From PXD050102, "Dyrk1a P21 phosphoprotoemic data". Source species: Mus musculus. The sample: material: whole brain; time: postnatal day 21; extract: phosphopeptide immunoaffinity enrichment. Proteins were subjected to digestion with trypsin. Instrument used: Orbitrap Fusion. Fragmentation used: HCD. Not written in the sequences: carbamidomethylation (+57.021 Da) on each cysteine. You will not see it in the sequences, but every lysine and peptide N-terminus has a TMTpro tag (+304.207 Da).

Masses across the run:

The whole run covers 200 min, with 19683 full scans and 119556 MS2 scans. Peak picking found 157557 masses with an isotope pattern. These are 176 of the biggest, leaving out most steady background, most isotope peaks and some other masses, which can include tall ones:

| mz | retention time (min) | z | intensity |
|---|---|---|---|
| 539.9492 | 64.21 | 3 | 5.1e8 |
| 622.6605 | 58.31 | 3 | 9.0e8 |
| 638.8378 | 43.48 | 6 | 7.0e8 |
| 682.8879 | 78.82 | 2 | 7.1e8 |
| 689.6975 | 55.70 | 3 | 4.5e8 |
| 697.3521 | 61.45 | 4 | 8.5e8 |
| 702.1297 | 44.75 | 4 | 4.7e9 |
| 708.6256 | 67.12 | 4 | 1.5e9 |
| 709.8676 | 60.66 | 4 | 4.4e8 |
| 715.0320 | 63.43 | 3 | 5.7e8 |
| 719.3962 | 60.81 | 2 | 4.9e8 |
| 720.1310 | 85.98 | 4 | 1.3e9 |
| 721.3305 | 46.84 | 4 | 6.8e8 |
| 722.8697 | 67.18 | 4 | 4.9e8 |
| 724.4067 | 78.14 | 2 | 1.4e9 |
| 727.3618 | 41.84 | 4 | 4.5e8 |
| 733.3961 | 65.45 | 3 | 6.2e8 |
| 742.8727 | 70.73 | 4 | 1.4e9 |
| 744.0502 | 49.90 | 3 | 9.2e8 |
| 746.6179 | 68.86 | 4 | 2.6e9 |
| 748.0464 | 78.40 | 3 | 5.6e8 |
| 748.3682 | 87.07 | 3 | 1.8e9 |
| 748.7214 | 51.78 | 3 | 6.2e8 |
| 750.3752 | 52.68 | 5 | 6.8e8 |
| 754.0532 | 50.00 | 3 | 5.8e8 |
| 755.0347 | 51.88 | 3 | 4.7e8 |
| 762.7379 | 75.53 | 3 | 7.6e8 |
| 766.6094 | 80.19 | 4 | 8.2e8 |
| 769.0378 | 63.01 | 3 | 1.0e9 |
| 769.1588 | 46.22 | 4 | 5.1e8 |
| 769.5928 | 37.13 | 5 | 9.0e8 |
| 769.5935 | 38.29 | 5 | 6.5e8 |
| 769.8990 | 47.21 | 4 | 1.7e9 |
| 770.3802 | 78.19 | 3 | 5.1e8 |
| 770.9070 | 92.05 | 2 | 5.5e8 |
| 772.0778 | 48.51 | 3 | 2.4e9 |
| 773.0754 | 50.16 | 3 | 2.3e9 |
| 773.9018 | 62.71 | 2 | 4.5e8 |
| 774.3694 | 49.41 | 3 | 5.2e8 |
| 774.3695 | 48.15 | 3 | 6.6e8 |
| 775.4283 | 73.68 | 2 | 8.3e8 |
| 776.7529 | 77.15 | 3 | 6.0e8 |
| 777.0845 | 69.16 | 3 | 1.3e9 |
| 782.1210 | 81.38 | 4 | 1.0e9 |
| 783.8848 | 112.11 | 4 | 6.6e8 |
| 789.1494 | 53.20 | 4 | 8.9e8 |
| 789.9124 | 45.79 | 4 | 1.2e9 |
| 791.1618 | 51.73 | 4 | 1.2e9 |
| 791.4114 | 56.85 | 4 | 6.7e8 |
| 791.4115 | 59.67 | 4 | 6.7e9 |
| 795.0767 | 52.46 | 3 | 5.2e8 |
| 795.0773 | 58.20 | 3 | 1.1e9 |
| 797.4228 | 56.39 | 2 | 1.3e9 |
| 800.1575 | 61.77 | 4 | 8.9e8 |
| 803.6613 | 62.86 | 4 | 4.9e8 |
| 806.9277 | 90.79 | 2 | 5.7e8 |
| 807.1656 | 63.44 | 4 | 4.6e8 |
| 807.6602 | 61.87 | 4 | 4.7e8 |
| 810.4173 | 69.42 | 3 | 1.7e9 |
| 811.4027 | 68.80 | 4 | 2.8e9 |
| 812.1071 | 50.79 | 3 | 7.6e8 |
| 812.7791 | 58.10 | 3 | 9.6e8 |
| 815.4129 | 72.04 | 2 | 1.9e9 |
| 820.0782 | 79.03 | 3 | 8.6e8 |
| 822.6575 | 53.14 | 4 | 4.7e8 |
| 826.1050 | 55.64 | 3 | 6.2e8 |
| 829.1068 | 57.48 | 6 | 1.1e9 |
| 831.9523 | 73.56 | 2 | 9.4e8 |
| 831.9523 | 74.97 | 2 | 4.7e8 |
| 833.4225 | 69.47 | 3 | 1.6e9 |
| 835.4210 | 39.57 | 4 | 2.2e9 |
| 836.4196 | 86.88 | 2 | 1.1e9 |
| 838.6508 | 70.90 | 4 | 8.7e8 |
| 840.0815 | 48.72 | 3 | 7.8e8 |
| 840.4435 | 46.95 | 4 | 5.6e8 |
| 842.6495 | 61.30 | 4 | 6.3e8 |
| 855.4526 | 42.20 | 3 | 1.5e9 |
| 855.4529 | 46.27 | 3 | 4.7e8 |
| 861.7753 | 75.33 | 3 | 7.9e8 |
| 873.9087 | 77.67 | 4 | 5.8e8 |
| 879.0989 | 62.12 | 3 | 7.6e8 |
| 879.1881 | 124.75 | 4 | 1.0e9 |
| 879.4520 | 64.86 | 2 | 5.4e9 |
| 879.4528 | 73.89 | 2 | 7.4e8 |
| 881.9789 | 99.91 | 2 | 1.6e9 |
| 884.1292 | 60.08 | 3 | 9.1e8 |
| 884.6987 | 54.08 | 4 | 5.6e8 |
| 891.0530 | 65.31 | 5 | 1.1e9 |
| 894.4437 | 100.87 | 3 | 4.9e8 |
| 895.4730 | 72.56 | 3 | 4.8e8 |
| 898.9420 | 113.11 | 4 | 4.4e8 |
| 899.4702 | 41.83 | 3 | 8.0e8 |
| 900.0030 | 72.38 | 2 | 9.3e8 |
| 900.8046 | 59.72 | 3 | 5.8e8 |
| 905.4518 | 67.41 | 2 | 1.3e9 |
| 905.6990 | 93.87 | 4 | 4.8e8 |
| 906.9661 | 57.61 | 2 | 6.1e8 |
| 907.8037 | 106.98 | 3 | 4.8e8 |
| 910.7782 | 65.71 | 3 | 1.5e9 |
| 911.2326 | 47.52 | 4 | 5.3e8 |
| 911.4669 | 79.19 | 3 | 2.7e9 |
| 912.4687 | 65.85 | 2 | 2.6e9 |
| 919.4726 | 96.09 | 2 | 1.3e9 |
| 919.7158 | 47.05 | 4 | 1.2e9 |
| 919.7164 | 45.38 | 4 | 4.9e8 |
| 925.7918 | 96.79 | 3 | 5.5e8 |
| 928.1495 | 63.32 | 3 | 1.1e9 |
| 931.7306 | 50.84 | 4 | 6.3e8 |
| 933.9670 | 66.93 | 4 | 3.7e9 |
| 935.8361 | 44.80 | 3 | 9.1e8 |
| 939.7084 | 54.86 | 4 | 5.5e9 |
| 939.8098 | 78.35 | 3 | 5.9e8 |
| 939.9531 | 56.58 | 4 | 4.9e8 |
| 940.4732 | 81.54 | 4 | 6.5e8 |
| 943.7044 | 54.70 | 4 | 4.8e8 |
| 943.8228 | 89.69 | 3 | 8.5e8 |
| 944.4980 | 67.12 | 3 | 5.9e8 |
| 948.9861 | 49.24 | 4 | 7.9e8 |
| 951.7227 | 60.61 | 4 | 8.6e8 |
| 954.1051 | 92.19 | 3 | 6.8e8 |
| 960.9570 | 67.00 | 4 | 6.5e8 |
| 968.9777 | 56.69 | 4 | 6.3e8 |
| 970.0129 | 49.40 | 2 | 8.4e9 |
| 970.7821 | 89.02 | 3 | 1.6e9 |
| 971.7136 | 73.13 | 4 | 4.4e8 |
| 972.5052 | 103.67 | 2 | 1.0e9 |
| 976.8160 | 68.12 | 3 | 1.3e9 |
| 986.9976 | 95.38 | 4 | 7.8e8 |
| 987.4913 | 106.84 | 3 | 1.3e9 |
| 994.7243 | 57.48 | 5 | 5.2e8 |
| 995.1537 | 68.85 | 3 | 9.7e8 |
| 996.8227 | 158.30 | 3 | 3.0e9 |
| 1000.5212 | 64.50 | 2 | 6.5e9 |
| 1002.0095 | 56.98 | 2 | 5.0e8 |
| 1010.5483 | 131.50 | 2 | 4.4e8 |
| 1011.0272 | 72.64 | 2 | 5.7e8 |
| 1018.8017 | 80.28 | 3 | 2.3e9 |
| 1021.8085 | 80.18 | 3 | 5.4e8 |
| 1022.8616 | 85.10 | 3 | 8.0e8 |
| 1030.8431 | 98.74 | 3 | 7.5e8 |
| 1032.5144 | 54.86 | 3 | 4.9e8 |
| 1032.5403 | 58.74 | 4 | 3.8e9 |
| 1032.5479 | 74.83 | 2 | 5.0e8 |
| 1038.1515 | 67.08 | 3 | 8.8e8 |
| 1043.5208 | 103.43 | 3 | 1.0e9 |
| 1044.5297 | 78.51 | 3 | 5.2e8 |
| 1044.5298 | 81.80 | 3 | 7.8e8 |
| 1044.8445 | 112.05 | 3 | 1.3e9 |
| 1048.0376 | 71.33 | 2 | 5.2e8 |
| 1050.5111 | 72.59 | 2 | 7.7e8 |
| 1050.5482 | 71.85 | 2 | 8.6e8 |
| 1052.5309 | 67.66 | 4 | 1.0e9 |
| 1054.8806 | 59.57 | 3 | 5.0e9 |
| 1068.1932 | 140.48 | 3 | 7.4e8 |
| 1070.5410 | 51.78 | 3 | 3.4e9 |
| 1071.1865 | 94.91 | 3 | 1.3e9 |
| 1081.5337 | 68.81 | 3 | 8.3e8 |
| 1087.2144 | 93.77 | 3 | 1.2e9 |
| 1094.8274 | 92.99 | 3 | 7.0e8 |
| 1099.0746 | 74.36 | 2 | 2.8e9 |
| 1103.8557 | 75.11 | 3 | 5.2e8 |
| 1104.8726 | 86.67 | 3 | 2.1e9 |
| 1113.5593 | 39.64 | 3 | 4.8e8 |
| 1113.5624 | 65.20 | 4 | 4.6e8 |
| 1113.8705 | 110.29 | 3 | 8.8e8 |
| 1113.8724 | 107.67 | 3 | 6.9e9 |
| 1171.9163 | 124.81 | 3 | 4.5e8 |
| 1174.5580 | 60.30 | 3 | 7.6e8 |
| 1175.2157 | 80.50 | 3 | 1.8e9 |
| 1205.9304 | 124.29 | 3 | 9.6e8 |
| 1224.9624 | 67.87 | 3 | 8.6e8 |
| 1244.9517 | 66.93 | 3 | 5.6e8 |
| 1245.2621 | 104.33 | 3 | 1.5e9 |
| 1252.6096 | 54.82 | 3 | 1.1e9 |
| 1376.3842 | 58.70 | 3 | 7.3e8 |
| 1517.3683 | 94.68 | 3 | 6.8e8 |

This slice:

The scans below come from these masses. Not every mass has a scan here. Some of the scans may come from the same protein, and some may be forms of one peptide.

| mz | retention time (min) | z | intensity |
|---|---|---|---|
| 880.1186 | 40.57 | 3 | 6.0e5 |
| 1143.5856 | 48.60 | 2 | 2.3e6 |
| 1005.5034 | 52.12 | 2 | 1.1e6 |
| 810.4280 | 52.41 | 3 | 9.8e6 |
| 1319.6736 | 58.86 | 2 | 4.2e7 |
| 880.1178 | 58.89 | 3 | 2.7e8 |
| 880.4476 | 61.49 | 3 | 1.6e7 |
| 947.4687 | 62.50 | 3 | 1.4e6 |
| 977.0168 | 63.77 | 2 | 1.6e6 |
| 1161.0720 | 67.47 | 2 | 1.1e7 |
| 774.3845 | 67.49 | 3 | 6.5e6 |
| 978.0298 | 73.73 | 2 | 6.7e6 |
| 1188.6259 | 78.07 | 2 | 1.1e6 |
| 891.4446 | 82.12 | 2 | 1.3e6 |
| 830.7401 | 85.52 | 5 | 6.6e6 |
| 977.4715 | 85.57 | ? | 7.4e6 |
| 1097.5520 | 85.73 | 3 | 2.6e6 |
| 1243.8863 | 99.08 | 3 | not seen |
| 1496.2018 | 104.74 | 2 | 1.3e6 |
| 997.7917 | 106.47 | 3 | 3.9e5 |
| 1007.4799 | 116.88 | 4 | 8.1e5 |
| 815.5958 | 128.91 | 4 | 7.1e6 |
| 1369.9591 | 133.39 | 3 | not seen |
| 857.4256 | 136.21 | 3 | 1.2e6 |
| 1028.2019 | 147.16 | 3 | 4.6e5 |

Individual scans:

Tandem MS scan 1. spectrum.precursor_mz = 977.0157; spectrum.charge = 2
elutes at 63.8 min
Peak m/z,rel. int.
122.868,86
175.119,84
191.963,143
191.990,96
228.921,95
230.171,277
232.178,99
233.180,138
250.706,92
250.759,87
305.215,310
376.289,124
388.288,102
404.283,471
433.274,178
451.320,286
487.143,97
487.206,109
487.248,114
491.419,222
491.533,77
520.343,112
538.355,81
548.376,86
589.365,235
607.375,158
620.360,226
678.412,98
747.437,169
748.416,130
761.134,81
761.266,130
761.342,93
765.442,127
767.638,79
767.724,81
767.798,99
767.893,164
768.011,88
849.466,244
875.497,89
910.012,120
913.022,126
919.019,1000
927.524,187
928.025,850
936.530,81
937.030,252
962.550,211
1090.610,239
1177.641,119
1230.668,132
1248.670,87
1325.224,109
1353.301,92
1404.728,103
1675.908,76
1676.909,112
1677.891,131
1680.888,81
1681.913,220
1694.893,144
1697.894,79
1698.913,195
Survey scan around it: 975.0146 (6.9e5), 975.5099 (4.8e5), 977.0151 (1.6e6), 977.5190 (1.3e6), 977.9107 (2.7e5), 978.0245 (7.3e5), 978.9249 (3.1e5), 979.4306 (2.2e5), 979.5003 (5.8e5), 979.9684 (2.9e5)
ID: VSEQTLQSAS[+79.9663]SK, about even, 60% / VSEQTLQSASS[+79.9663]K, less likely, 35%
These differ only in where the modification sits.
From: Synaptojanin-1 (Synj1, Q8CHC4)
Annotated peaks, taking the likeliest candidate:
prec-H3PO4^2+: 928.025
b1: 404.283
intact tag: 305.215
y1: 451.320
b5: 849.466
b7: 1090.610
b3: 620.360
b6: 962.550
y3-H3PO4: 607.375
b9-H2O: 1230.668
b4: 748.416
y5-H3PO4: 765.442
a1: 376.289
b8: 1177.641
y2-H2O: 520.343
b11-H3PO4: 1404.728
y4-H3PO4: 678.412
b9: 1248.670
y2: 538.355

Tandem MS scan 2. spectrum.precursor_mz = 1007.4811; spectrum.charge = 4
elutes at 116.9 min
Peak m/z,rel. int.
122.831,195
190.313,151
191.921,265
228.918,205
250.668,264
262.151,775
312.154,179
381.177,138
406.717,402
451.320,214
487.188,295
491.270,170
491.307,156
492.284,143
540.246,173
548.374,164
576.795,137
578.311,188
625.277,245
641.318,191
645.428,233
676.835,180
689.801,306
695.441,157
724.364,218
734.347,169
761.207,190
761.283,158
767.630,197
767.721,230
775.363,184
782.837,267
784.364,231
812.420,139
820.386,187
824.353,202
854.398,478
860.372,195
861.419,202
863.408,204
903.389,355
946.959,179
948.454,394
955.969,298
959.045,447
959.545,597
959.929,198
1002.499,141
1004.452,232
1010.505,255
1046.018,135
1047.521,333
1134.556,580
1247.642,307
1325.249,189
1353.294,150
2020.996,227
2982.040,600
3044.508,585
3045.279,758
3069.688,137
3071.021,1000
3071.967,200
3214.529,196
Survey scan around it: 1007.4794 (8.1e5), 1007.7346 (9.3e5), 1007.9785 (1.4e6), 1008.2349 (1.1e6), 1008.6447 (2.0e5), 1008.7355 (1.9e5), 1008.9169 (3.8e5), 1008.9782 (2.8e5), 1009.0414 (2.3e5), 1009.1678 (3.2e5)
ID: ADSPHVS[+79.9663]GNEADTASLAPVDSSSSLLSVSHALYDSR, almost certain, 99%
From: GATOR2 complex protein WDR24 (Wdr24, Q8CFJ9)
Annotated peaks:
y2: 262.151
y10: 1134.556
b5^2+: 406.717
y8: 948.454
b15-H2O^2+: 903.389
y9: 1047.521
y11: 1247.642
b10^2+: 689.801
b12^2+: 782.837
y19^2+: 1010.505
b9^2+: 625.277
b17^2+: 1004.452
b13-H3PO4^2+: 784.364
y6: 724.364
b15-H3PO4^2+: 863.408
b13-H2O^2+: 824.353
y7: 861.419
b16-H2O^2+: 959.929
b14-NH3^2+: 860.372
b3: 578.311
int PVD: 312.154
y4: 540.246
b5: 812.420
y20^2+: 1046.018

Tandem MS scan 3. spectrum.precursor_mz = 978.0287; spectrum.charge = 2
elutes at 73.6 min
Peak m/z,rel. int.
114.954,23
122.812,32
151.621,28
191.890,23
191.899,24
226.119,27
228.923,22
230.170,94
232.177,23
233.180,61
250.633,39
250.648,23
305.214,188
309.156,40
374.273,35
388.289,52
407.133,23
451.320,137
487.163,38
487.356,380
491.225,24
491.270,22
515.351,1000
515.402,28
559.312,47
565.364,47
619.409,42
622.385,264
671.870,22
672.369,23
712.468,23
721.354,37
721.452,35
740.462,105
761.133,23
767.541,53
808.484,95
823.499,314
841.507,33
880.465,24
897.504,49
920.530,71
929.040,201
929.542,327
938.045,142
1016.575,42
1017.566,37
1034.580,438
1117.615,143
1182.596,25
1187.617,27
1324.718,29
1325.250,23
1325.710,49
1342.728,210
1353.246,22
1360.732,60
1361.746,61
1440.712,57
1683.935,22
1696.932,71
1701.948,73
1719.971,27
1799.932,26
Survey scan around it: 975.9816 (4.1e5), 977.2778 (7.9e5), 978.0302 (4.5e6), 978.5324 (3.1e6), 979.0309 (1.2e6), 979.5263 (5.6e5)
ID: PIPQT[+79.9663]PESVGNK, almost certain, 99%
From: Nuclear pore complex protein Nup98-Nup96 (Nup98, Q6PFD9)
Annotated peaks:
b2: 515.351
y7: 1034.580
a2: 487.356
prec-H3PO4^2+ isotope: 929.542
b5-H3PO4: 823.499
y3: 622.385
y10-H3PO4: 1342.728
prec-H3PO4^2+: 929.040
intact tag: 305.214
y8-H3PO4: 1117.615
y1: 451.320
b4: 740.462
y5: 808.484
y10: 1440.712
y2: 565.364
y8-H3PO4^2+: 559.312
y7-H2O: 1016.575
a1: 374.273
y4: 721.452
int PQ: 226.119
int PQT[+79.9663]: 407.133
a4: 712.468
y10-H3PO4^2+ isotope: 672.369
y10-H3PO4^2+: 671.870

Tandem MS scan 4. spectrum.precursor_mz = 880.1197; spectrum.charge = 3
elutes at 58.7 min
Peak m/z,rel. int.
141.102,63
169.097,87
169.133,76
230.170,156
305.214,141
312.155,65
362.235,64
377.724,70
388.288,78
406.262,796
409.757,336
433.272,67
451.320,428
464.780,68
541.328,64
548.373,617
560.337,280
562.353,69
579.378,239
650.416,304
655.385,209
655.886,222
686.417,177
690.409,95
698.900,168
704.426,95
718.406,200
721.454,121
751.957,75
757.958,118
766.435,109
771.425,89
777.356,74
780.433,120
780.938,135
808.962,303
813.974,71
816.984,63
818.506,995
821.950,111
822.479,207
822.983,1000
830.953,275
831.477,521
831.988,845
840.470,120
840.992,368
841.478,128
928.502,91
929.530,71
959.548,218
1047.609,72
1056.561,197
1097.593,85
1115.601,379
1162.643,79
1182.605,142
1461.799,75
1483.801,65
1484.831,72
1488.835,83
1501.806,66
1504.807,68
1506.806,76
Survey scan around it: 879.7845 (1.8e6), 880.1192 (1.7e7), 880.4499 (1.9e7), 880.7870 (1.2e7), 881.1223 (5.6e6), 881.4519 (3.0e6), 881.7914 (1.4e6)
ID: TPGPPSSQGS[+79.9663]PVDTQPAAQK, almost certain, 99%
From: Synaptojanin-1 (Synj1, Q8CHC4)
Annotated peaks:
y5: 818.506
b1: 406.262
y1: 451.320
y5^2+: 409.757
y3: 650.416
b3: 560.337
y2: 579.378
b8: 1056.561
b10-H3PO4: 1182.605
intact tag: 305.214
b6: 841.478
y4: 721.454
y4-NH3: 704.426
b7: 928.502
y8: 1162.643
y7: 1047.609
y6-NH3: 929.530
y2-NH3: 562.353
int PVD: 312.155

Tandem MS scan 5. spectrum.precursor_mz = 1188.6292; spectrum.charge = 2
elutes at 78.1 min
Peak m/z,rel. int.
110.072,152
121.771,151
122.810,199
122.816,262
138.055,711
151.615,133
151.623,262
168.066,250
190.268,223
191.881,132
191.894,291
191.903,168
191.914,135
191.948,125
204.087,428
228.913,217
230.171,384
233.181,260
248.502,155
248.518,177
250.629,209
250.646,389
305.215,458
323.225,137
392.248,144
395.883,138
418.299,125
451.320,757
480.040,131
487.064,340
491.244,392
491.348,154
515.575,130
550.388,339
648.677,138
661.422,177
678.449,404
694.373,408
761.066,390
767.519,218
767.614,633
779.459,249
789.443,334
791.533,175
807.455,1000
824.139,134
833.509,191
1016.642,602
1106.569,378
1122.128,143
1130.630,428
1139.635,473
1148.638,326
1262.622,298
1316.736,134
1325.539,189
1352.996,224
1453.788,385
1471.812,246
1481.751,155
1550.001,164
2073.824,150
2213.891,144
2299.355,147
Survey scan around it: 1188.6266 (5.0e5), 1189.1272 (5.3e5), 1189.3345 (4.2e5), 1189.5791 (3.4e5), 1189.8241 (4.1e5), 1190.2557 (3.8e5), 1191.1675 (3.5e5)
ID: SSQSLPSDSS[+79.9663]PQLQVK, more likely than not, 80% / SSQSLPSDS[+79.9663]SPQLQVK, less likely, 15%
These differ only in where the modification sits.
From: a variant or close relative of Synaptojanin-1 (Synj1, Q8CHC4)
Annotated peaks, taking the likeliest candidate:
b5: 807.455
y1: 451.320
y6: 1016.642
prec-H3PO4^2+: 1139.635
intact tag: 305.215
b4: 694.373
y3: 678.449
b8: 1106.569
y2: 550.388
b5-H2O: 789.443
b10-H3PO4: 1262.622
a5: 779.459
y11-H3PO4: 1471.812
y3-NH3: 661.422
y4: 791.533
b1: 392.248

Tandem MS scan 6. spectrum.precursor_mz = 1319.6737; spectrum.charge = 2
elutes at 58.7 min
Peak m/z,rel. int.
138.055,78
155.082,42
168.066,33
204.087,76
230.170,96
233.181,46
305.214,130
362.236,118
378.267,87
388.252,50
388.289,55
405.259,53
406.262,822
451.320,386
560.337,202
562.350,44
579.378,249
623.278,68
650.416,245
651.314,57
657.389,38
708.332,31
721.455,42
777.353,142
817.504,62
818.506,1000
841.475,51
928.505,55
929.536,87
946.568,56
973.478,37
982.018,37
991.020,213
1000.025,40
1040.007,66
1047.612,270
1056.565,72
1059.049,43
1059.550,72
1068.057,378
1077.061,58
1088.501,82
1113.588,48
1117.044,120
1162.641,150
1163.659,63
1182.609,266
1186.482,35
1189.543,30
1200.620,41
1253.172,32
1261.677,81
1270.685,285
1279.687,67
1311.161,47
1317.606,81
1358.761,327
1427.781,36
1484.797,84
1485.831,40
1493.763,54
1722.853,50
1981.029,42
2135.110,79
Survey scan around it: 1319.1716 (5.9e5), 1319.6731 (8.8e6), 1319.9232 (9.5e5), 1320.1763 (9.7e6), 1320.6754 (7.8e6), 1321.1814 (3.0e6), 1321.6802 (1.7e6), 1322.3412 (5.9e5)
The same neutral mass as scan 4, in a different charge state and at about the same time. Recurring here: that scan's b8, y1, y2, y3, y4, y5, y7 and y8.
ID: TPGPPSSQGS[+79.9663]PVDTQPAAQK, almost certain, 99%
From: Synaptojanin-1 (Synj1, Q8CHC4)
Annotated peaks:
y5: 818.506
b1: 406.262
y1: 451.320
y19-H3PO4^2+: 1068.057
y10: 1358.761
prec-H3PO4^2+: 1270.685
y7: 1047.612
b10-H3PO4: 1182.609
y2: 579.378
y3: 650.416
y17-H3PO4^2+: 991.020
b3: 560.337
y8: 1162.641
intact tag: 305.214
y19^2+: 1117.044
y6-NH3: 929.536
a1: 378.267
y12-H3PO4: 1484.797
y19-H3PO4: 2135.110
b8: 1056.565
y17^2+: 1040.007
y6: 946.568
b7: 928.505
b13-H3PO4: 1493.763
b6: 841.475
b15-H3PO4: 1722.853
b9: 1113.588
prec-NH3^2+: 1311.161
y2-NH3: 562.350
y4: 721.455
int PG: 155.082
y17-H3PO4: 1981.029
b4: 657.389
y11-H3PO4: 1427.781

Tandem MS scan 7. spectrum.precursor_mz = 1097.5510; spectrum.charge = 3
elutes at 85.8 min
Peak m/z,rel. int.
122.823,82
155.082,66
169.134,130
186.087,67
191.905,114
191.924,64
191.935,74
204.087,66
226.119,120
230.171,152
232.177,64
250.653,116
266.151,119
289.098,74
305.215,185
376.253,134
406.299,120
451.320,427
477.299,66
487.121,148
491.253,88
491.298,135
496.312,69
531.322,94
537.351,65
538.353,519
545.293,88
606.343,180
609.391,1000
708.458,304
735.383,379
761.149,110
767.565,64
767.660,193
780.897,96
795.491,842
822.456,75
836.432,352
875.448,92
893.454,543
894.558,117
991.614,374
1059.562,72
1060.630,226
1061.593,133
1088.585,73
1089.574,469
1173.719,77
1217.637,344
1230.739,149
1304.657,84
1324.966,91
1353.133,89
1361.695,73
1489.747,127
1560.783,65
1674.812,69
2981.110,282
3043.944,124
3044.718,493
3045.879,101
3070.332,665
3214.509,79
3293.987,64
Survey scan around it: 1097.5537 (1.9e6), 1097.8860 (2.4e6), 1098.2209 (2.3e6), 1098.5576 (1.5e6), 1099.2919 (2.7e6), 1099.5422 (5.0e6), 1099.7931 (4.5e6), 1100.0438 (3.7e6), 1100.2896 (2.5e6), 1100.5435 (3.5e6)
ID: ATEETGPVQSGQANCQGLS[+79.9663]PVSVASK, almost certain, 99%
From: Zinc finger transcription factor Trps1 (Trps1, Q925H1)
Annotated peaks:
y3: 609.391
y5: 795.491
b6: 893.454
y2: 538.353
b8: 1089.574
y1: 451.320
b4: 735.383
y7: 991.614
b5: 836.432
b9: 1217.637
y4: 708.458
y8-H3PO4: 1060.630
intact tag: 305.215
b3: 606.343
y10-H3PO4: 1230.739
b1: 376.253
b12: 1489.747
y6: 894.558
b6-H2O: 875.448
b10: 1304.657
y9-H3PO4: 1173.719
int CQ: 289.098
b11: 1361.695
y7^2+: 496.312
b14: 1674.812
int GQ: 186.087
b2: 477.299
int GP: 155.082
b13: 1560.783

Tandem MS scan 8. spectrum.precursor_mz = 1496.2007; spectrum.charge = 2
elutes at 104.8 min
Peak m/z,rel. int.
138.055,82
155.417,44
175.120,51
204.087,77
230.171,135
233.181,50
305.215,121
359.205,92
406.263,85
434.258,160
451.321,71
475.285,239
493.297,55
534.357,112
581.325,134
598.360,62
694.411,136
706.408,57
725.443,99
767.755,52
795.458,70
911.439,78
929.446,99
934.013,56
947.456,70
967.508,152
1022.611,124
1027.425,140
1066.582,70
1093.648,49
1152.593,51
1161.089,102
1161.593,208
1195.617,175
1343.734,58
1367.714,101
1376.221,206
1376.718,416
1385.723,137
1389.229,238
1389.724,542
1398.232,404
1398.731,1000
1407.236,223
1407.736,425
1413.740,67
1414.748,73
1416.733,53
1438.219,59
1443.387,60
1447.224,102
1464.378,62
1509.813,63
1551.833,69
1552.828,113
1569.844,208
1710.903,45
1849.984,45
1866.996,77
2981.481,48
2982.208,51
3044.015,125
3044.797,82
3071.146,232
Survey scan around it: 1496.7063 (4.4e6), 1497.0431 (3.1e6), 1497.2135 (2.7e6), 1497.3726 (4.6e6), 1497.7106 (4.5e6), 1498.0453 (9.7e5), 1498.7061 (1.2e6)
ID: TS[+79.9663]PCQS[+79.9663]PTVPEYSAPSLPIRPSR, highly likely, 90%
From: Synaptojanin-1 (Synj1, Q8CHC4)
Annotated peaks:
b2-H3PO4: 475.285
y14: 1569.844
y21-H3PO4^2+ isotope: 1161.593
b6-H3PO4: 1027.425
y9: 1022.611
intact tag: 305.215
y14-NH3: 1552.828
prec-H3PO4^2+: 1447.224
y21-H3PO4^2+: 1161.089
y6: 725.443
y3: 359.205
b1: 406.263
y17: 1866.996
y14-H2O: 1551.833
y12: 1343.734
y17^2+: 934.013
y1: 175.120
y10: 1093.648
y17-NH3: 1849.984

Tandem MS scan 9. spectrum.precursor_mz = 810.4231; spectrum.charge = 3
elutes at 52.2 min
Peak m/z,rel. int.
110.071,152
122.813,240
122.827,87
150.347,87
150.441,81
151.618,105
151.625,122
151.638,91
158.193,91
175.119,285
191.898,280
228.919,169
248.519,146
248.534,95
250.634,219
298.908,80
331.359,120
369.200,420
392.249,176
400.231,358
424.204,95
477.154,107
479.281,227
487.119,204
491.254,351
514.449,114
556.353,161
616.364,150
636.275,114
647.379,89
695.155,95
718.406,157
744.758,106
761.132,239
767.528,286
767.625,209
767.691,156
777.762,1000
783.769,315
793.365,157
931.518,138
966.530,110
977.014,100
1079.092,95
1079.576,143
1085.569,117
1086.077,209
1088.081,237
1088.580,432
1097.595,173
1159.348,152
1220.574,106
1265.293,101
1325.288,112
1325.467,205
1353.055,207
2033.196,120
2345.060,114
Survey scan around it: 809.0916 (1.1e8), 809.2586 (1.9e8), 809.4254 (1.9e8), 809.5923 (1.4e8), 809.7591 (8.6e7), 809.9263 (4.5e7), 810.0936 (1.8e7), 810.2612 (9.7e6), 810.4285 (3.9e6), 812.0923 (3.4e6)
ID: SSPAAGGVCEPLKS[+79.9663]PQR, almost certain, 99%
From: Zinc finger transcription factor Trps1 (Trps1, Q925H1)
Annotated peaks:
prec-H3PO4^3+: 777.762
y3: 400.231
y1: 175.119
b2: 479.281
b1: 392.249
y7-H3PO4^2+: 556.353
b5: 718.406
b8: 931.518
b14-H3PO4^2+: 966.530
b10: 1220.574
b16-H3PO4^2+: 1079.092
b4: 647.379

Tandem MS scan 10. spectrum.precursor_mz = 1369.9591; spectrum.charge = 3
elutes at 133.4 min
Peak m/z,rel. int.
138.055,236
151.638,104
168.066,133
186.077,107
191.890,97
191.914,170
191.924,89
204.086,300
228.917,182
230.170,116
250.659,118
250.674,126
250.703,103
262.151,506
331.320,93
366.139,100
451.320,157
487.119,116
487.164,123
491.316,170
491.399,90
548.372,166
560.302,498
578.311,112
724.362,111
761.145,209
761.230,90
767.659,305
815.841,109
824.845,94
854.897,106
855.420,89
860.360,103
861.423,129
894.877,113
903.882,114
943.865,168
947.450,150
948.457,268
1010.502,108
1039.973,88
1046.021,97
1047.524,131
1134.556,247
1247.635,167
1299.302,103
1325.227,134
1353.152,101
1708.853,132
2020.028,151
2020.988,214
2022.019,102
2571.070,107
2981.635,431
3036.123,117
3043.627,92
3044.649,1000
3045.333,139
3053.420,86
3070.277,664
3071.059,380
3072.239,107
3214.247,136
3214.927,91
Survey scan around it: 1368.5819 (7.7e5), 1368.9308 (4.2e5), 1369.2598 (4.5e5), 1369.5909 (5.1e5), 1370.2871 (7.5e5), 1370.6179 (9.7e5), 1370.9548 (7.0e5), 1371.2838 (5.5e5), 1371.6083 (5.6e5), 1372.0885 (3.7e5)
Against scan 2, the neutral mass is about 80.96 Da heavier. Recurring here: scan 2's y6, y7, y8, y9, y10, y11, y19^2+ and y20^2+.
ID: ADSPHVS[+79.9663]GN[+0.9840]EADT[+79.9663]ASLAPVDSSSSLLSVSHALYDSR, more likely than not, 75%
From: GATOR2 complex protein WDR24 (Wdr24, Q8CFJ9), if the peptide is right
Annotated peaks:
y2: 262.151
b3-H2O: 560.302
y8: 948.457
y10: 1134.556
b15-H2O^2+: 943.865
y11: 1247.635
y16: 1708.853
y9: 1047.524
y7: 861.423
b15-H3PO4^2+: 903.882
b3: 578.311
y6: 724.362
y19^2+: 1010.502
b14-H3PO4^2+: 860.360
y20^2+: 1046.021
b13-H3PO4^2+: 824.845

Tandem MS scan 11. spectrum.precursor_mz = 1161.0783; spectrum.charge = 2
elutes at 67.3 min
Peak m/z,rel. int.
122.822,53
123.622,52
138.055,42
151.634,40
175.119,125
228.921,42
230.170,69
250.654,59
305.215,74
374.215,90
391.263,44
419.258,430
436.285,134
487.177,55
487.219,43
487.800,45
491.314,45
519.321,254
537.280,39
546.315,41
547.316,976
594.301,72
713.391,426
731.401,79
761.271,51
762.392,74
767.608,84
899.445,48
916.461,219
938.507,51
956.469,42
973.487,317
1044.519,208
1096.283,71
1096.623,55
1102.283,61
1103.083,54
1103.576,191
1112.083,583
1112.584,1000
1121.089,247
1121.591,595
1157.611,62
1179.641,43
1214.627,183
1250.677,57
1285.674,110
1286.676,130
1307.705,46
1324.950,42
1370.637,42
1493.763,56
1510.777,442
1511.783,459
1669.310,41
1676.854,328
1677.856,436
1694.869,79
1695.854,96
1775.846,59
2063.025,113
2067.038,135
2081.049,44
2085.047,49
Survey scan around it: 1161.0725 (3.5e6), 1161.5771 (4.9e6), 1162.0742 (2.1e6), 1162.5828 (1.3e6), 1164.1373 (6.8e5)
ID: NQPS[+79.9663]PQAGLAGPGPAGYGAAR, almost certain, 99%
From: Synaptojanin-1 (Synj1, Q8CHC4)
Annotated peaks:
prec-H3PO4^2+ isotope: 1112.584
b2: 547.316
prec-H3PO4^2+: 1112.083
y17 isotope: 1511.783
y17: 1510.777
y19-H3PO4 isotope: 1677.856
b1: 419.258
b4-H3PO4: 713.391
y19-H3PO4: 1676.854
y11: 973.487
a2: 519.321
y10: 916.461
y12: 1044.519
y14: 1214.627
y15 isotope: 1286.676
y1: 175.119
y15: 1285.674
y4: 374.215
y8: 762.392
intact tag: 305.215
y6: 594.301
y13: 1157.611
b10-H3PO4: 1250.677
y17-NH3: 1493.763
b6-H3PO4: 938.507
y10-NH3: 899.445
b11-H3PO4: 1307.705
a1: 391.263
b9-H3PO4: 1179.641
y11-NH3: 956.469
y5: 537.280

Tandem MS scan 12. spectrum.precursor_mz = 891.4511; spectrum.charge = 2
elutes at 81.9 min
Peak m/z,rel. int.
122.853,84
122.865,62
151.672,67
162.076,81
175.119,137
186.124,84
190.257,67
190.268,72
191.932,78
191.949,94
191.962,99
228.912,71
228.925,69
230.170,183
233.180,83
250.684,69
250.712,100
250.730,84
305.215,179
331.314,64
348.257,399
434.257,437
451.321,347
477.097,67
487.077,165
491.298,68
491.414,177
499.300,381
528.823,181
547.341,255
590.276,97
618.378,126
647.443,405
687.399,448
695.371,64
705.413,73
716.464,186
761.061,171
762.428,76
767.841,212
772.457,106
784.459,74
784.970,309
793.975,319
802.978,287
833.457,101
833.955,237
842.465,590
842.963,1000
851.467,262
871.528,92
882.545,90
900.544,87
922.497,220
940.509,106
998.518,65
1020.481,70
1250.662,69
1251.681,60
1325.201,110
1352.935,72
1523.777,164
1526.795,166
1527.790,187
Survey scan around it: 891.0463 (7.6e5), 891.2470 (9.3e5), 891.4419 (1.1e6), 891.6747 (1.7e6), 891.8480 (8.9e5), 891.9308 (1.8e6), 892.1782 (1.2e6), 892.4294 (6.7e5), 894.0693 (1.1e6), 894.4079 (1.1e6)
ID: EFGGVGAPPS[+79.9663]PGVAR, highly likely, 90%
From: Synaptojanin-1 (Synj1, Q8CHC4)
Annotated peaks:
prec-H3PO4^2+ isotope: 842.963
prec-H3PO4^2+: 842.465
b1: 434.257
y5: 499.300
b6: 851.467
b7: 922.497
intact tag: 305.215
y1: 175.119
b6-H2O: 833.457
y8-H3PO4: 762.428
y14-H3PO4: 1250.662
b4: 695.371

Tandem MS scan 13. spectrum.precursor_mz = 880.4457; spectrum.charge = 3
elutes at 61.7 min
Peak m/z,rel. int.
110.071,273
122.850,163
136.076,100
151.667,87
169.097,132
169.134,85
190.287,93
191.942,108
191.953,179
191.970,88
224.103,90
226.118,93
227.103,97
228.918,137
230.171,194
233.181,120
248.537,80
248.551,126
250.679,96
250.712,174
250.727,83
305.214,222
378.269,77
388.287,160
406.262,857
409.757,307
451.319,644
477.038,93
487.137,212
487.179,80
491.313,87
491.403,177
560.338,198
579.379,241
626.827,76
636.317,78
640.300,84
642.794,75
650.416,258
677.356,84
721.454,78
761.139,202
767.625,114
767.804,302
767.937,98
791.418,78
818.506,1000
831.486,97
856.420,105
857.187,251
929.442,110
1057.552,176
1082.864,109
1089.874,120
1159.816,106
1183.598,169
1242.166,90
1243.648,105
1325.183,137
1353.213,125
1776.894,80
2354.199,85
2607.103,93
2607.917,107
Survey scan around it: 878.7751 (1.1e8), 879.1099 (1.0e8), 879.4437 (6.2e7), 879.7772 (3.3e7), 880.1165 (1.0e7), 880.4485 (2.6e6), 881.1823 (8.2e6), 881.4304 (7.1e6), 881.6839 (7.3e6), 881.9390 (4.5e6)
ID: TPGPPS[+79.9663]SQ[+0.9840]GSPVDTQPAAQK, about even, 45% / TPGPPSSQGS[+79.9663]PVDTQPAAQK picked at isotope +1, less likely, 15% / TPGPPS[+79.9663]SQGSPVDTQPAAQK picked at isotope +1, less likely, 10% / TPGPPSS[+79.9663]QGSPVDTQPAAQK picked at isotope +1, less likely, 5%
From: Synaptojanin-1 (Synj1, Q8CHC4), if the peptide is right
Annotated peaks, taking the likeliest candidate:
y5: 818.506
b1: 406.262
y1: 451.319
y5^2+: 409.757
y3: 650.416
y2: 579.379
intact tag: 305.214
b3: 560.338
b10-H3PO4: 1183.598
y4: 721.454
a1: 378.269

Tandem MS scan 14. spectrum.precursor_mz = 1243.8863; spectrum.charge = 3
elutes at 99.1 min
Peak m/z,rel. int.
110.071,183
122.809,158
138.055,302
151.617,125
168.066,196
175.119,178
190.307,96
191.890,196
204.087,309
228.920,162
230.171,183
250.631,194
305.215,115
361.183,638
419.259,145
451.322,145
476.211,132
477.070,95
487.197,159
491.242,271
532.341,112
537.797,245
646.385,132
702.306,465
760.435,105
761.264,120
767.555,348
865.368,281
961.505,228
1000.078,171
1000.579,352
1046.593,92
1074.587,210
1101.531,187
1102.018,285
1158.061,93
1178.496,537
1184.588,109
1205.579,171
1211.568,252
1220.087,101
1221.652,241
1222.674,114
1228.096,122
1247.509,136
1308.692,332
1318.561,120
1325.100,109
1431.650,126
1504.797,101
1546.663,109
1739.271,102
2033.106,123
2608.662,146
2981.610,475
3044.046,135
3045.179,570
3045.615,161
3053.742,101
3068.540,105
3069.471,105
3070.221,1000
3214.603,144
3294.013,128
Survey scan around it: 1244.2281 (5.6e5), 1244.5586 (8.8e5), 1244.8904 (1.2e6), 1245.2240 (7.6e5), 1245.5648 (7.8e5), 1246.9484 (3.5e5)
ID: NLNNSNLFSPVNHDSEDLAS[+79.9663]PSEYPENGER, about even, 55% / NLNNSNLFSPVNHDS[+79.9663]EDLASPSEYPENGER, less likely, 20% / NLNNSNLFSPVNHDSEDLASPS[+79.9663]EYPENGER, less likely, 5%
These differ only in where the modification sits.
From: Nuclear pore complex protein Nup98-Nup96 (Nup98, Q6PFD9)
Annotated peaks, taking the likeliest candidate:
y3: 361.183
b9: 1308.692
b8: 1221.652
b6: 961.505
b7: 1074.587
b17^2+: 1101.531
imm. H: 110.071
y1: 175.119
b1: 419.259
b3: 646.385
b20-H3PO4^2+: 1228.096
intact tag: 305.215
b2: 532.341
b19-H2O^2+: 1184.588
b4: 760.435
b11: 1504.797
b18^2+: 1158.061
a7: 1046.593

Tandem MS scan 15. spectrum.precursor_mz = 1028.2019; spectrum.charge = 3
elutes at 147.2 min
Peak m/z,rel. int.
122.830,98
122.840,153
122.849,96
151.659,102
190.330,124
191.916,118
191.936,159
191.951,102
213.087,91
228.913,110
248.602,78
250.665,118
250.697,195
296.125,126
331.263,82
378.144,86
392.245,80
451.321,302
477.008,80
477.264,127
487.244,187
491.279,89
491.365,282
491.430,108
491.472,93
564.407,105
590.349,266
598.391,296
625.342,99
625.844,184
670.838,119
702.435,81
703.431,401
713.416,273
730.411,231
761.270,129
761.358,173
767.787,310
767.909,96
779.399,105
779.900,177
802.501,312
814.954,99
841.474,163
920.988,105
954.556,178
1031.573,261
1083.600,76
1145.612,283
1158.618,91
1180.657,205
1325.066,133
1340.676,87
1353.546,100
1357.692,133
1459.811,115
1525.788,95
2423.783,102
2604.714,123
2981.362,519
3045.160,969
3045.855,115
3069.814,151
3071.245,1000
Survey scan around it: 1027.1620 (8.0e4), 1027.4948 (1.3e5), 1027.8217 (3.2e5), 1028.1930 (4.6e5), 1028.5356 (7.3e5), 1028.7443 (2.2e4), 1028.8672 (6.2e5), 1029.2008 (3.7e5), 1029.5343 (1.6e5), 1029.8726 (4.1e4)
ID: GDLLVNDNPDPAPLS[+79.9663]PELQDFK, almost certain, 99%
From: Zinc finger transcription factor Trps1 (Trps1, Q925H1)
Annotated peaks:
b4: 703.431
b5: 802.501
y1: 451.321
y2: 598.391
b8: 1145.612
y3: 713.416
b3: 590.349
b7: 1031.573
y10-H3PO4^2+: 730.411
y7: 1180.657
y5: 954.556
y10^2+ isotope: 779.900
y4: 841.474
b10: 1357.692
b2: 477.264
y10-H3PO4: 1459.811
y10^2+: 779.399
y8-H3PO4^2+: 625.342
b12: 1525.788
b10-NH3: 1340.676
int PLS[+79.9663]: 378.144
y6: 1083.600

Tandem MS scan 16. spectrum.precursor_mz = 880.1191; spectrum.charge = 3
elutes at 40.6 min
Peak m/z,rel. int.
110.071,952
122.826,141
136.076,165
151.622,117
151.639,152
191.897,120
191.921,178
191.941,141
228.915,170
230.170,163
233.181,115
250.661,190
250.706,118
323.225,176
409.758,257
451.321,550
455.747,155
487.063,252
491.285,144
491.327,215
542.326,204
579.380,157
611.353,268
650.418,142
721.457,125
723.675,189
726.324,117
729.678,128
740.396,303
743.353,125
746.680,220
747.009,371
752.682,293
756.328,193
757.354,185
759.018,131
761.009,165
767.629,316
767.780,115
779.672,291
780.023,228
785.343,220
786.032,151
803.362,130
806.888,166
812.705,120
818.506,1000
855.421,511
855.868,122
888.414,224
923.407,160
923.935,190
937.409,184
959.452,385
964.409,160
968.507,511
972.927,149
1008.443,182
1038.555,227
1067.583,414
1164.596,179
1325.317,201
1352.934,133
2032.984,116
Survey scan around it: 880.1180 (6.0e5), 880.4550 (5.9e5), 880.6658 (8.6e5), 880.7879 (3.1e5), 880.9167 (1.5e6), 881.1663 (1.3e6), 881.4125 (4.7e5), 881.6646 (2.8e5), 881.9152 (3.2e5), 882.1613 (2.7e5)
The same precursor as scan 4, but 18 min earlier. A modification may sit on another residue here, which would move the fragments between the two sites. The peaks in common include scan 4's y1, y2, y3, y4, y5 and y5^2+.
ID: T[+79.9663]PGPPSSQGSPVDTQPAAQK, more likely than not, 80%
From: Synaptojanin-1 (Synj1, Q8CHC4), if the peptide is right
Annotated peaks:
y5: 818.506
y1: 451.321
y5^2+: 409.758
b8-H3PO4: 1038.555
b3-H3PO4: 542.326
y2: 579.380
y3: 650.418
y4: 721.457

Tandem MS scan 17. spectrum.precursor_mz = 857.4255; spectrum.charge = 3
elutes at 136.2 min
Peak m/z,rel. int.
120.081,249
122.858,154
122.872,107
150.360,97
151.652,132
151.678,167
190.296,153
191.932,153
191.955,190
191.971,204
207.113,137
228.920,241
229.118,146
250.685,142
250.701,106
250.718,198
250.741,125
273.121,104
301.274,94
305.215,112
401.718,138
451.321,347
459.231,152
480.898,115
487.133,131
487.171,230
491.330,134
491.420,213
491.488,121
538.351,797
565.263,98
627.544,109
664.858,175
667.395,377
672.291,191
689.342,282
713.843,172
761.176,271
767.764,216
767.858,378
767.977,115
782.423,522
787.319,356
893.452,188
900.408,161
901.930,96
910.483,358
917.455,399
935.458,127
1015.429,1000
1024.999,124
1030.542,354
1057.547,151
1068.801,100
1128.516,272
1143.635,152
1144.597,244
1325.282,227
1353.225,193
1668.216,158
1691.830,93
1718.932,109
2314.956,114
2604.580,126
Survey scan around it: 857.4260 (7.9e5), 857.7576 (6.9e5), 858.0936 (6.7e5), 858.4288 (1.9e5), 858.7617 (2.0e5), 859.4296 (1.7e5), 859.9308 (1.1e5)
ID: S[+79.9663]AEDLDLLNASFQDESK, almost certain, 99%
From: Synaptojanin-1 (Synj1, Q8CHC4)
Annotated peaks:
b6: 1015.429
y2: 538.351
y4: 782.423
b6-H3PO4: 917.455
y3: 667.395
y5: 910.483
b4: 787.319
b7-H3PO4: 1030.542
y1: 451.321
b4-H3PO4: 689.342
b7: 1128.516
imm. F: 120.081
b3: 672.291
y5-NH3: 893.452
b5: 900.408
b8-H3PO4: 1143.635
y6: 1057.547
int DL: 229.118
intact tag: 305.215
int NAS: 273.121

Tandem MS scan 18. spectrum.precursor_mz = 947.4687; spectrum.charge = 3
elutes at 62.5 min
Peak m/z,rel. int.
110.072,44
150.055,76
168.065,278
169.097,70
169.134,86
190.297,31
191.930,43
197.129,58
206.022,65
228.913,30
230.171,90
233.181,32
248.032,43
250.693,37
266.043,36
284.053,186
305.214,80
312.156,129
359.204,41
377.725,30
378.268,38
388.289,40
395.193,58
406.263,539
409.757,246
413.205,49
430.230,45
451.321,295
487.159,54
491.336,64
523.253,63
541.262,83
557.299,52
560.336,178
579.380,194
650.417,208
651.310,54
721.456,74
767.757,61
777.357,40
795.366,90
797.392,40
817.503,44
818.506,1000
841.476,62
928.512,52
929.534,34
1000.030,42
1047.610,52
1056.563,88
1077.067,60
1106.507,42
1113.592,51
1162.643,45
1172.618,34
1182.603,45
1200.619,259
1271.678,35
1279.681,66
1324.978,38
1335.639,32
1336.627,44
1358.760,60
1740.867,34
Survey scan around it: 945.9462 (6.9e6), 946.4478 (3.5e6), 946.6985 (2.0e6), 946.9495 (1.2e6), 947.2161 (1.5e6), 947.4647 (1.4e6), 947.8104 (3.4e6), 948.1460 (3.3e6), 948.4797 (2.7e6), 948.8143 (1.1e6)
Compared with scan 4, the neutral mass is about 202.05 Da heavier. Shared peaks include that scan's b1, b3, b6, b7 and b8.
ID: TPGPPSSQGSPVDT[+79.9663]QPAAQKDS, more likely than not, 80% / TPGPPSSQGS[+79.9663]PVDTQPAAQKDS, less likely, 5% / TPGPPSSQGSPVDTQPAAQKDS[+79.9663], less likely, 5%
These differ only in where the modification sits.
From: Synaptojanin-1 (Synj1, Q8CHC4)
Annotated peaks, taking the likeliest candidate:
b1: 406.263
b10: 1200.619
b3: 560.336
int PVD: 312.156
b8: 1056.563
intact tag: 305.214
int PGPPSS: 523.253
b6: 841.476
b7: 928.512
b9: 1113.592
b10-H2O: 1182.603
a1: 378.268
a10: 1172.618

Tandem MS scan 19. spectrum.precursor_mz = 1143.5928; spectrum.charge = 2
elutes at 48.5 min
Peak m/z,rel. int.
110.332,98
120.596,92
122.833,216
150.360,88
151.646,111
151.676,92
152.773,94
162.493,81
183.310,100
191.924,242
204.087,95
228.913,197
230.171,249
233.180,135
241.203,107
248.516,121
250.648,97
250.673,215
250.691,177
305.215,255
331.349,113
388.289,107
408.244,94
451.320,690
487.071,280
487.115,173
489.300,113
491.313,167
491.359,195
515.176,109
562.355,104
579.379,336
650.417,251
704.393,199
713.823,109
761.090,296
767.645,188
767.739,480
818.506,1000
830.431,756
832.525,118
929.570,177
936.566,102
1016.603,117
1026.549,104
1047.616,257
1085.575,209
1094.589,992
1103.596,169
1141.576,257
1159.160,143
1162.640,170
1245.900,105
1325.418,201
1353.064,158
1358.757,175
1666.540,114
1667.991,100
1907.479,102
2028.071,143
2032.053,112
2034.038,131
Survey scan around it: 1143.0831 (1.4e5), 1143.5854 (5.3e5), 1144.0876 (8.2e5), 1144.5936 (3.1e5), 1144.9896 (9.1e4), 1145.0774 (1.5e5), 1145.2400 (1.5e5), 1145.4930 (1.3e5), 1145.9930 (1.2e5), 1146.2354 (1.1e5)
Relative to scan 6, this peptide measures about 352.16 Da lighter. Recurring here: that scan's y1, y2, y3, y5, y7, y8 and y10. Moved by the same mass: scan 6's b8 to 704.393 (b4 here).
ID: PSSQGS[+79.9663]PVDTQPAAQK, almost certain, 98%
From: Synaptojanin-1 (Synj1, Q8CHC4)
Annotated peaks:
y5: 818.506
prec-H3PO4^2+: 1094.589
b6-H3PO4: 830.431
y1: 451.320
y2: 579.379
y7: 1047.616
b9-H3PO4: 1141.576
intact tag: 305.215
y3: 650.417
b4: 704.393
y10: 1358.757
y8: 1162.640
b2: 489.300
b8-H3PO4: 1026.549
y2-NH3: 562.355

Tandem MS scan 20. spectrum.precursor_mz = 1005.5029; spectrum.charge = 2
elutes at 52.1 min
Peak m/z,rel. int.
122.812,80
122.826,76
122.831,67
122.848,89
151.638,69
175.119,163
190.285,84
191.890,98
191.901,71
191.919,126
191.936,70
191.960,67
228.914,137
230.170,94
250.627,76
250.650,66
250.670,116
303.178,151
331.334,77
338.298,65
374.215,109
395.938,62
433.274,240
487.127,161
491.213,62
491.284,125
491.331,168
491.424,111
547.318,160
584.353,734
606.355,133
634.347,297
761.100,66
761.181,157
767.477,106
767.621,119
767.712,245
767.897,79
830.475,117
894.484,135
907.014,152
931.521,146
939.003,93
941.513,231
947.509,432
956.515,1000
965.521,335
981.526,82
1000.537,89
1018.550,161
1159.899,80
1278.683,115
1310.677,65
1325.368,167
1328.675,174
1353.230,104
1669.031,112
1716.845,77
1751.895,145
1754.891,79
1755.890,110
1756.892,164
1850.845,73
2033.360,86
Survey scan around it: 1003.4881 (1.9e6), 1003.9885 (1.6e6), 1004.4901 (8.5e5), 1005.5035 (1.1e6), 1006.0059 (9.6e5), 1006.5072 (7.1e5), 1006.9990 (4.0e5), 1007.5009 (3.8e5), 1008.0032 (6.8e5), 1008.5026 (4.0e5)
ID: QNSPVTSPGSS[+79.9663]PLAQR, highly likely, 90% / QNSPVTSPGS[+79.9663]SPLAQR, less likely, 5%
These differ only in where the modification sits.
From: E3 ubiquitin-protein ligase CBL-B (Cblb, Q3TTA7)
Annotated peaks, taking the likeliest candidate:
prec-H3PO4^2+: 956.515
y5: 584.353
b3: 634.347
b1: 433.274
b11-H3PO4: 1328.675
y1: 175.119
b7: 1018.550
b2: 547.318
y2: 303.178
b6: 931.521
y9-H3PO4: 894.484
a3: 606.355
b5: 830.475
y13-H3PO4: 1278.683
y3: 374.215
b7-H2O: 1000.537

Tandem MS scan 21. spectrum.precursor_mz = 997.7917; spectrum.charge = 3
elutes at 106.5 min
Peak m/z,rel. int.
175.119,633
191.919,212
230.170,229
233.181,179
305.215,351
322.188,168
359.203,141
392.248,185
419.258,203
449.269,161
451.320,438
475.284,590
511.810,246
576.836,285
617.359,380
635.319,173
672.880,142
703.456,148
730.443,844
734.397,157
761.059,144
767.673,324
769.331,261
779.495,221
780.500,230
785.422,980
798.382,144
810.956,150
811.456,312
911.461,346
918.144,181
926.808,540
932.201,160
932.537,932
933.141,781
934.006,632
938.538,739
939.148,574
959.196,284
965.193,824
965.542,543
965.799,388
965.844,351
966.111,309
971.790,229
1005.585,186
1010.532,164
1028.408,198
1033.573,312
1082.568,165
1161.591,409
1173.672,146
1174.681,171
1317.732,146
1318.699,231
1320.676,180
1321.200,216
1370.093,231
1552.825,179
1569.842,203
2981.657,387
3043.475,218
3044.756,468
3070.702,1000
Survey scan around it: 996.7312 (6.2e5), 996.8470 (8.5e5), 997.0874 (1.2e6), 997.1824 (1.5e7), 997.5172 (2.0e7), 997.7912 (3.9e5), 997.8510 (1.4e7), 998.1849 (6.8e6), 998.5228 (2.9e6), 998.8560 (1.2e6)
The same neutral mass as scan 8, at another charge, but 2 min later. Recurring here: scan 8's y1, y3, y14 and y17^2+.
ID: TS[+79.9663]PCQS[+79.9663]PTVPEYSAPSLPIRPSR, more likely than not, 80% / T[+79.9663]SPCQS[+79.9663]PTVPEYSAPSLPIRPSR, less likely, 5%
These differ only in where the modification sits.
From: Synaptojanin-1 (Synj1, Q8CHC4)
Annotated peaks, taking the likeliest candidate:
y14^2+: 785.422
y1: 175.119
y17^2+: 934.006
b2-H3PO4: 475.284
intact tag: 305.215
y9^2+: 511.810
y14: 1569.842
y9-NH3: 1005.585
y14-NH3: 1552.825
y3: 359.203

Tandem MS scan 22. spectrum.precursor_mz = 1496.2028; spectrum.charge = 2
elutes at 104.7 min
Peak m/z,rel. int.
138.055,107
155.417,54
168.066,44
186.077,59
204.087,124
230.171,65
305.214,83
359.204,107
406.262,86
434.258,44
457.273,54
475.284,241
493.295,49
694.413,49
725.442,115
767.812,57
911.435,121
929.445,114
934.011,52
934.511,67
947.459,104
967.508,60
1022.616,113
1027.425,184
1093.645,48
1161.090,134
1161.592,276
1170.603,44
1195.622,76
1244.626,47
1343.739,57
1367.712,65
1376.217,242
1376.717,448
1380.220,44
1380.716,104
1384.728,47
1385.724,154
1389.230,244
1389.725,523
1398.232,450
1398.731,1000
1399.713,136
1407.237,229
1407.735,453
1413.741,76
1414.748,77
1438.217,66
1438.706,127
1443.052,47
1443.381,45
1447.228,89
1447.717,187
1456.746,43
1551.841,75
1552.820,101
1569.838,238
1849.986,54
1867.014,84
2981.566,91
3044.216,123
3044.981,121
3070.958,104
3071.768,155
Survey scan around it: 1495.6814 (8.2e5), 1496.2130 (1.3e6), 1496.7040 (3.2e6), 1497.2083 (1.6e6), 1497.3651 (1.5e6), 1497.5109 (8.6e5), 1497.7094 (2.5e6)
Same precursor as scan 8 and at about the same time. The peaks in common include that scan's y3, y6, y9, y10, y12, y14, y17 and y17^2+.
ID: TS[+79.9663]PCQS[+79.9663]PTVPEYSAPSLPIRPSR, highly likely, 90%
From: Synaptojanin-1 (Synj1, Q8CHC4)
Annotated peaks:
y21-H3PO4^2+ isotope: 1161.592
b2-H3PO4: 475.284
y14: 1569.838
b6-H3PO4: 1027.425
y21-H3PO4^2+: 1161.090
y6: 725.442
y9: 1022.616
y3: 359.204
y14-NH3: 1552.820
prec-H3PO4^2+: 1447.228
b1: 406.262
y17: 1867.014
intact tag: 305.214
y14-H2O: 1551.841
y17^2+ isotope: 934.511
y12: 1343.739
y17-NH3: 1849.986
y17^2+: 934.011
y10: 1093.645

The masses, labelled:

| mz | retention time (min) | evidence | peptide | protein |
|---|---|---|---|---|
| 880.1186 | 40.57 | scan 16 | T[+79.9663]PGPPSSQGSPVDTQPAAQK (uncertain) | Synj1, if the peptide is right |
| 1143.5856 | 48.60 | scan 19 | PSSQGS[+79.9663]PVDTQPAAQK | Synj1 |
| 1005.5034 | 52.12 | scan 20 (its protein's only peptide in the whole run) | QNSPVTSPGSS[+79.9663]PLAQR (site uncertain) | Cblb (rests on one peptide) |
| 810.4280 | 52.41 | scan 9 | SSPAAGGVCEPLKS[+79.9663]PQR | Trps1 |
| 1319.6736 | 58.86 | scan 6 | TPGPPSSQGS[+79.9663]PVDTQPAAQK | Synj1 |
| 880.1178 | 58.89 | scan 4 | TPGPPSSQGS[+79.9663]PVDTQPAAQK | Synj1 |
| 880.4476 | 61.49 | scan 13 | TPGPPS[+79.9663]SQ[+0.9840]GSPVDTQPAAQK (only a guess) | Synj1, if the peptide is right |
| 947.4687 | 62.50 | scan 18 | TPGPPSSQGSPVDT[+79.9663]QPAAQKDS (site uncertain) | Synj1 |
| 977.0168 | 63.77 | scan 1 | VSEQTLQSAS[+79.9663]SK (site uncertain) | Synj1 |
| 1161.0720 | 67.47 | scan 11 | NQPS[+79.9663]PQAGLAGPGPAGYGAAR | Synj1 |
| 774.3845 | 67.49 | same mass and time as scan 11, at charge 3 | NQPS[+79.9663]PQAGLAGPGPAGYGAAR | Synj1 |
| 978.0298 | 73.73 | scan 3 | PIPQT[+79.9663]PESVGNK | Nup98 |
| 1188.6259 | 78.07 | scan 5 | SSQSLPSDSS[+79.9663]PQLQVK (site uncertain) | a variant or close relative of Synj1 |
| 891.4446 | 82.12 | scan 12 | EFGGVGAPPS[+79.9663]PGVAR | Synj1 |
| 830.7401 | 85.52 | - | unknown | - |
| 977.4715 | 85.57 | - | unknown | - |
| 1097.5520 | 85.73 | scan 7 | ATEETGPVQSGQANCQGLS[+79.9663]PVSVASK | Trps1 |
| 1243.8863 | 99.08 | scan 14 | NLNNSNLFSPVNHDSEDLAS[+79.9663]PSEYPENGER (site uncertain) | Nup98 |
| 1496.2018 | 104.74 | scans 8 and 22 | TS[+79.9663]PCQS[+79.9663]PTVPEYSAPSLPIRPSR | Synj1 |
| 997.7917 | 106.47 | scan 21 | TS[+79.9663]PCQS[+79.9663]PTVPEYSAPSLPIRPSR (site uncertain) | Synj1 |
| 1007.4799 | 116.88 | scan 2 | ADSPHVS[+79.9663]GNEADTASLAPVDSSSSLLSVSHALYDSR | Wdr24 |
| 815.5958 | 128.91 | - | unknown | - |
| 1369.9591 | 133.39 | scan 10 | ADSPHVS[+79.9663]GN[+0.9840]EADT[+79.9663]ASLAPVDSSSSLLSVSHALYDSR (uncertain) | Wdr24, if the peptide is right |
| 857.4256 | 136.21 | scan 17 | S[+79.9663]AEDLDLLNASFQDESK | Synj1 |
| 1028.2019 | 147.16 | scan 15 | GDLLVNDNPDPAPLS[+79.9663]PELQDFK | Trps1 |

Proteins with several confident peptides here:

- Scans 1, 4, 5, 6, 8, 11, 12, 17, 18, 19, 21 and 22: 9 peptides of Synaptojanin-1 (Synj1, Q8CHC4) or of its close relatives. Scans 13 and 16 may belong here too.
- Scans 3 and 14: 2 peptides of Nuclear pore complex protein Nup98-Nup96 (Nup98, Q6PFD9). These scans cover residues 604-633 and 666-677 of its 1816 residues.
- Scans 7, 9 and 15: 3 peptides of Zinc finger transcription factor Trps1 (Trps1, Q925H1). These scans cover residues 114-130, 160-185 and 202-223 of its 1281 residues.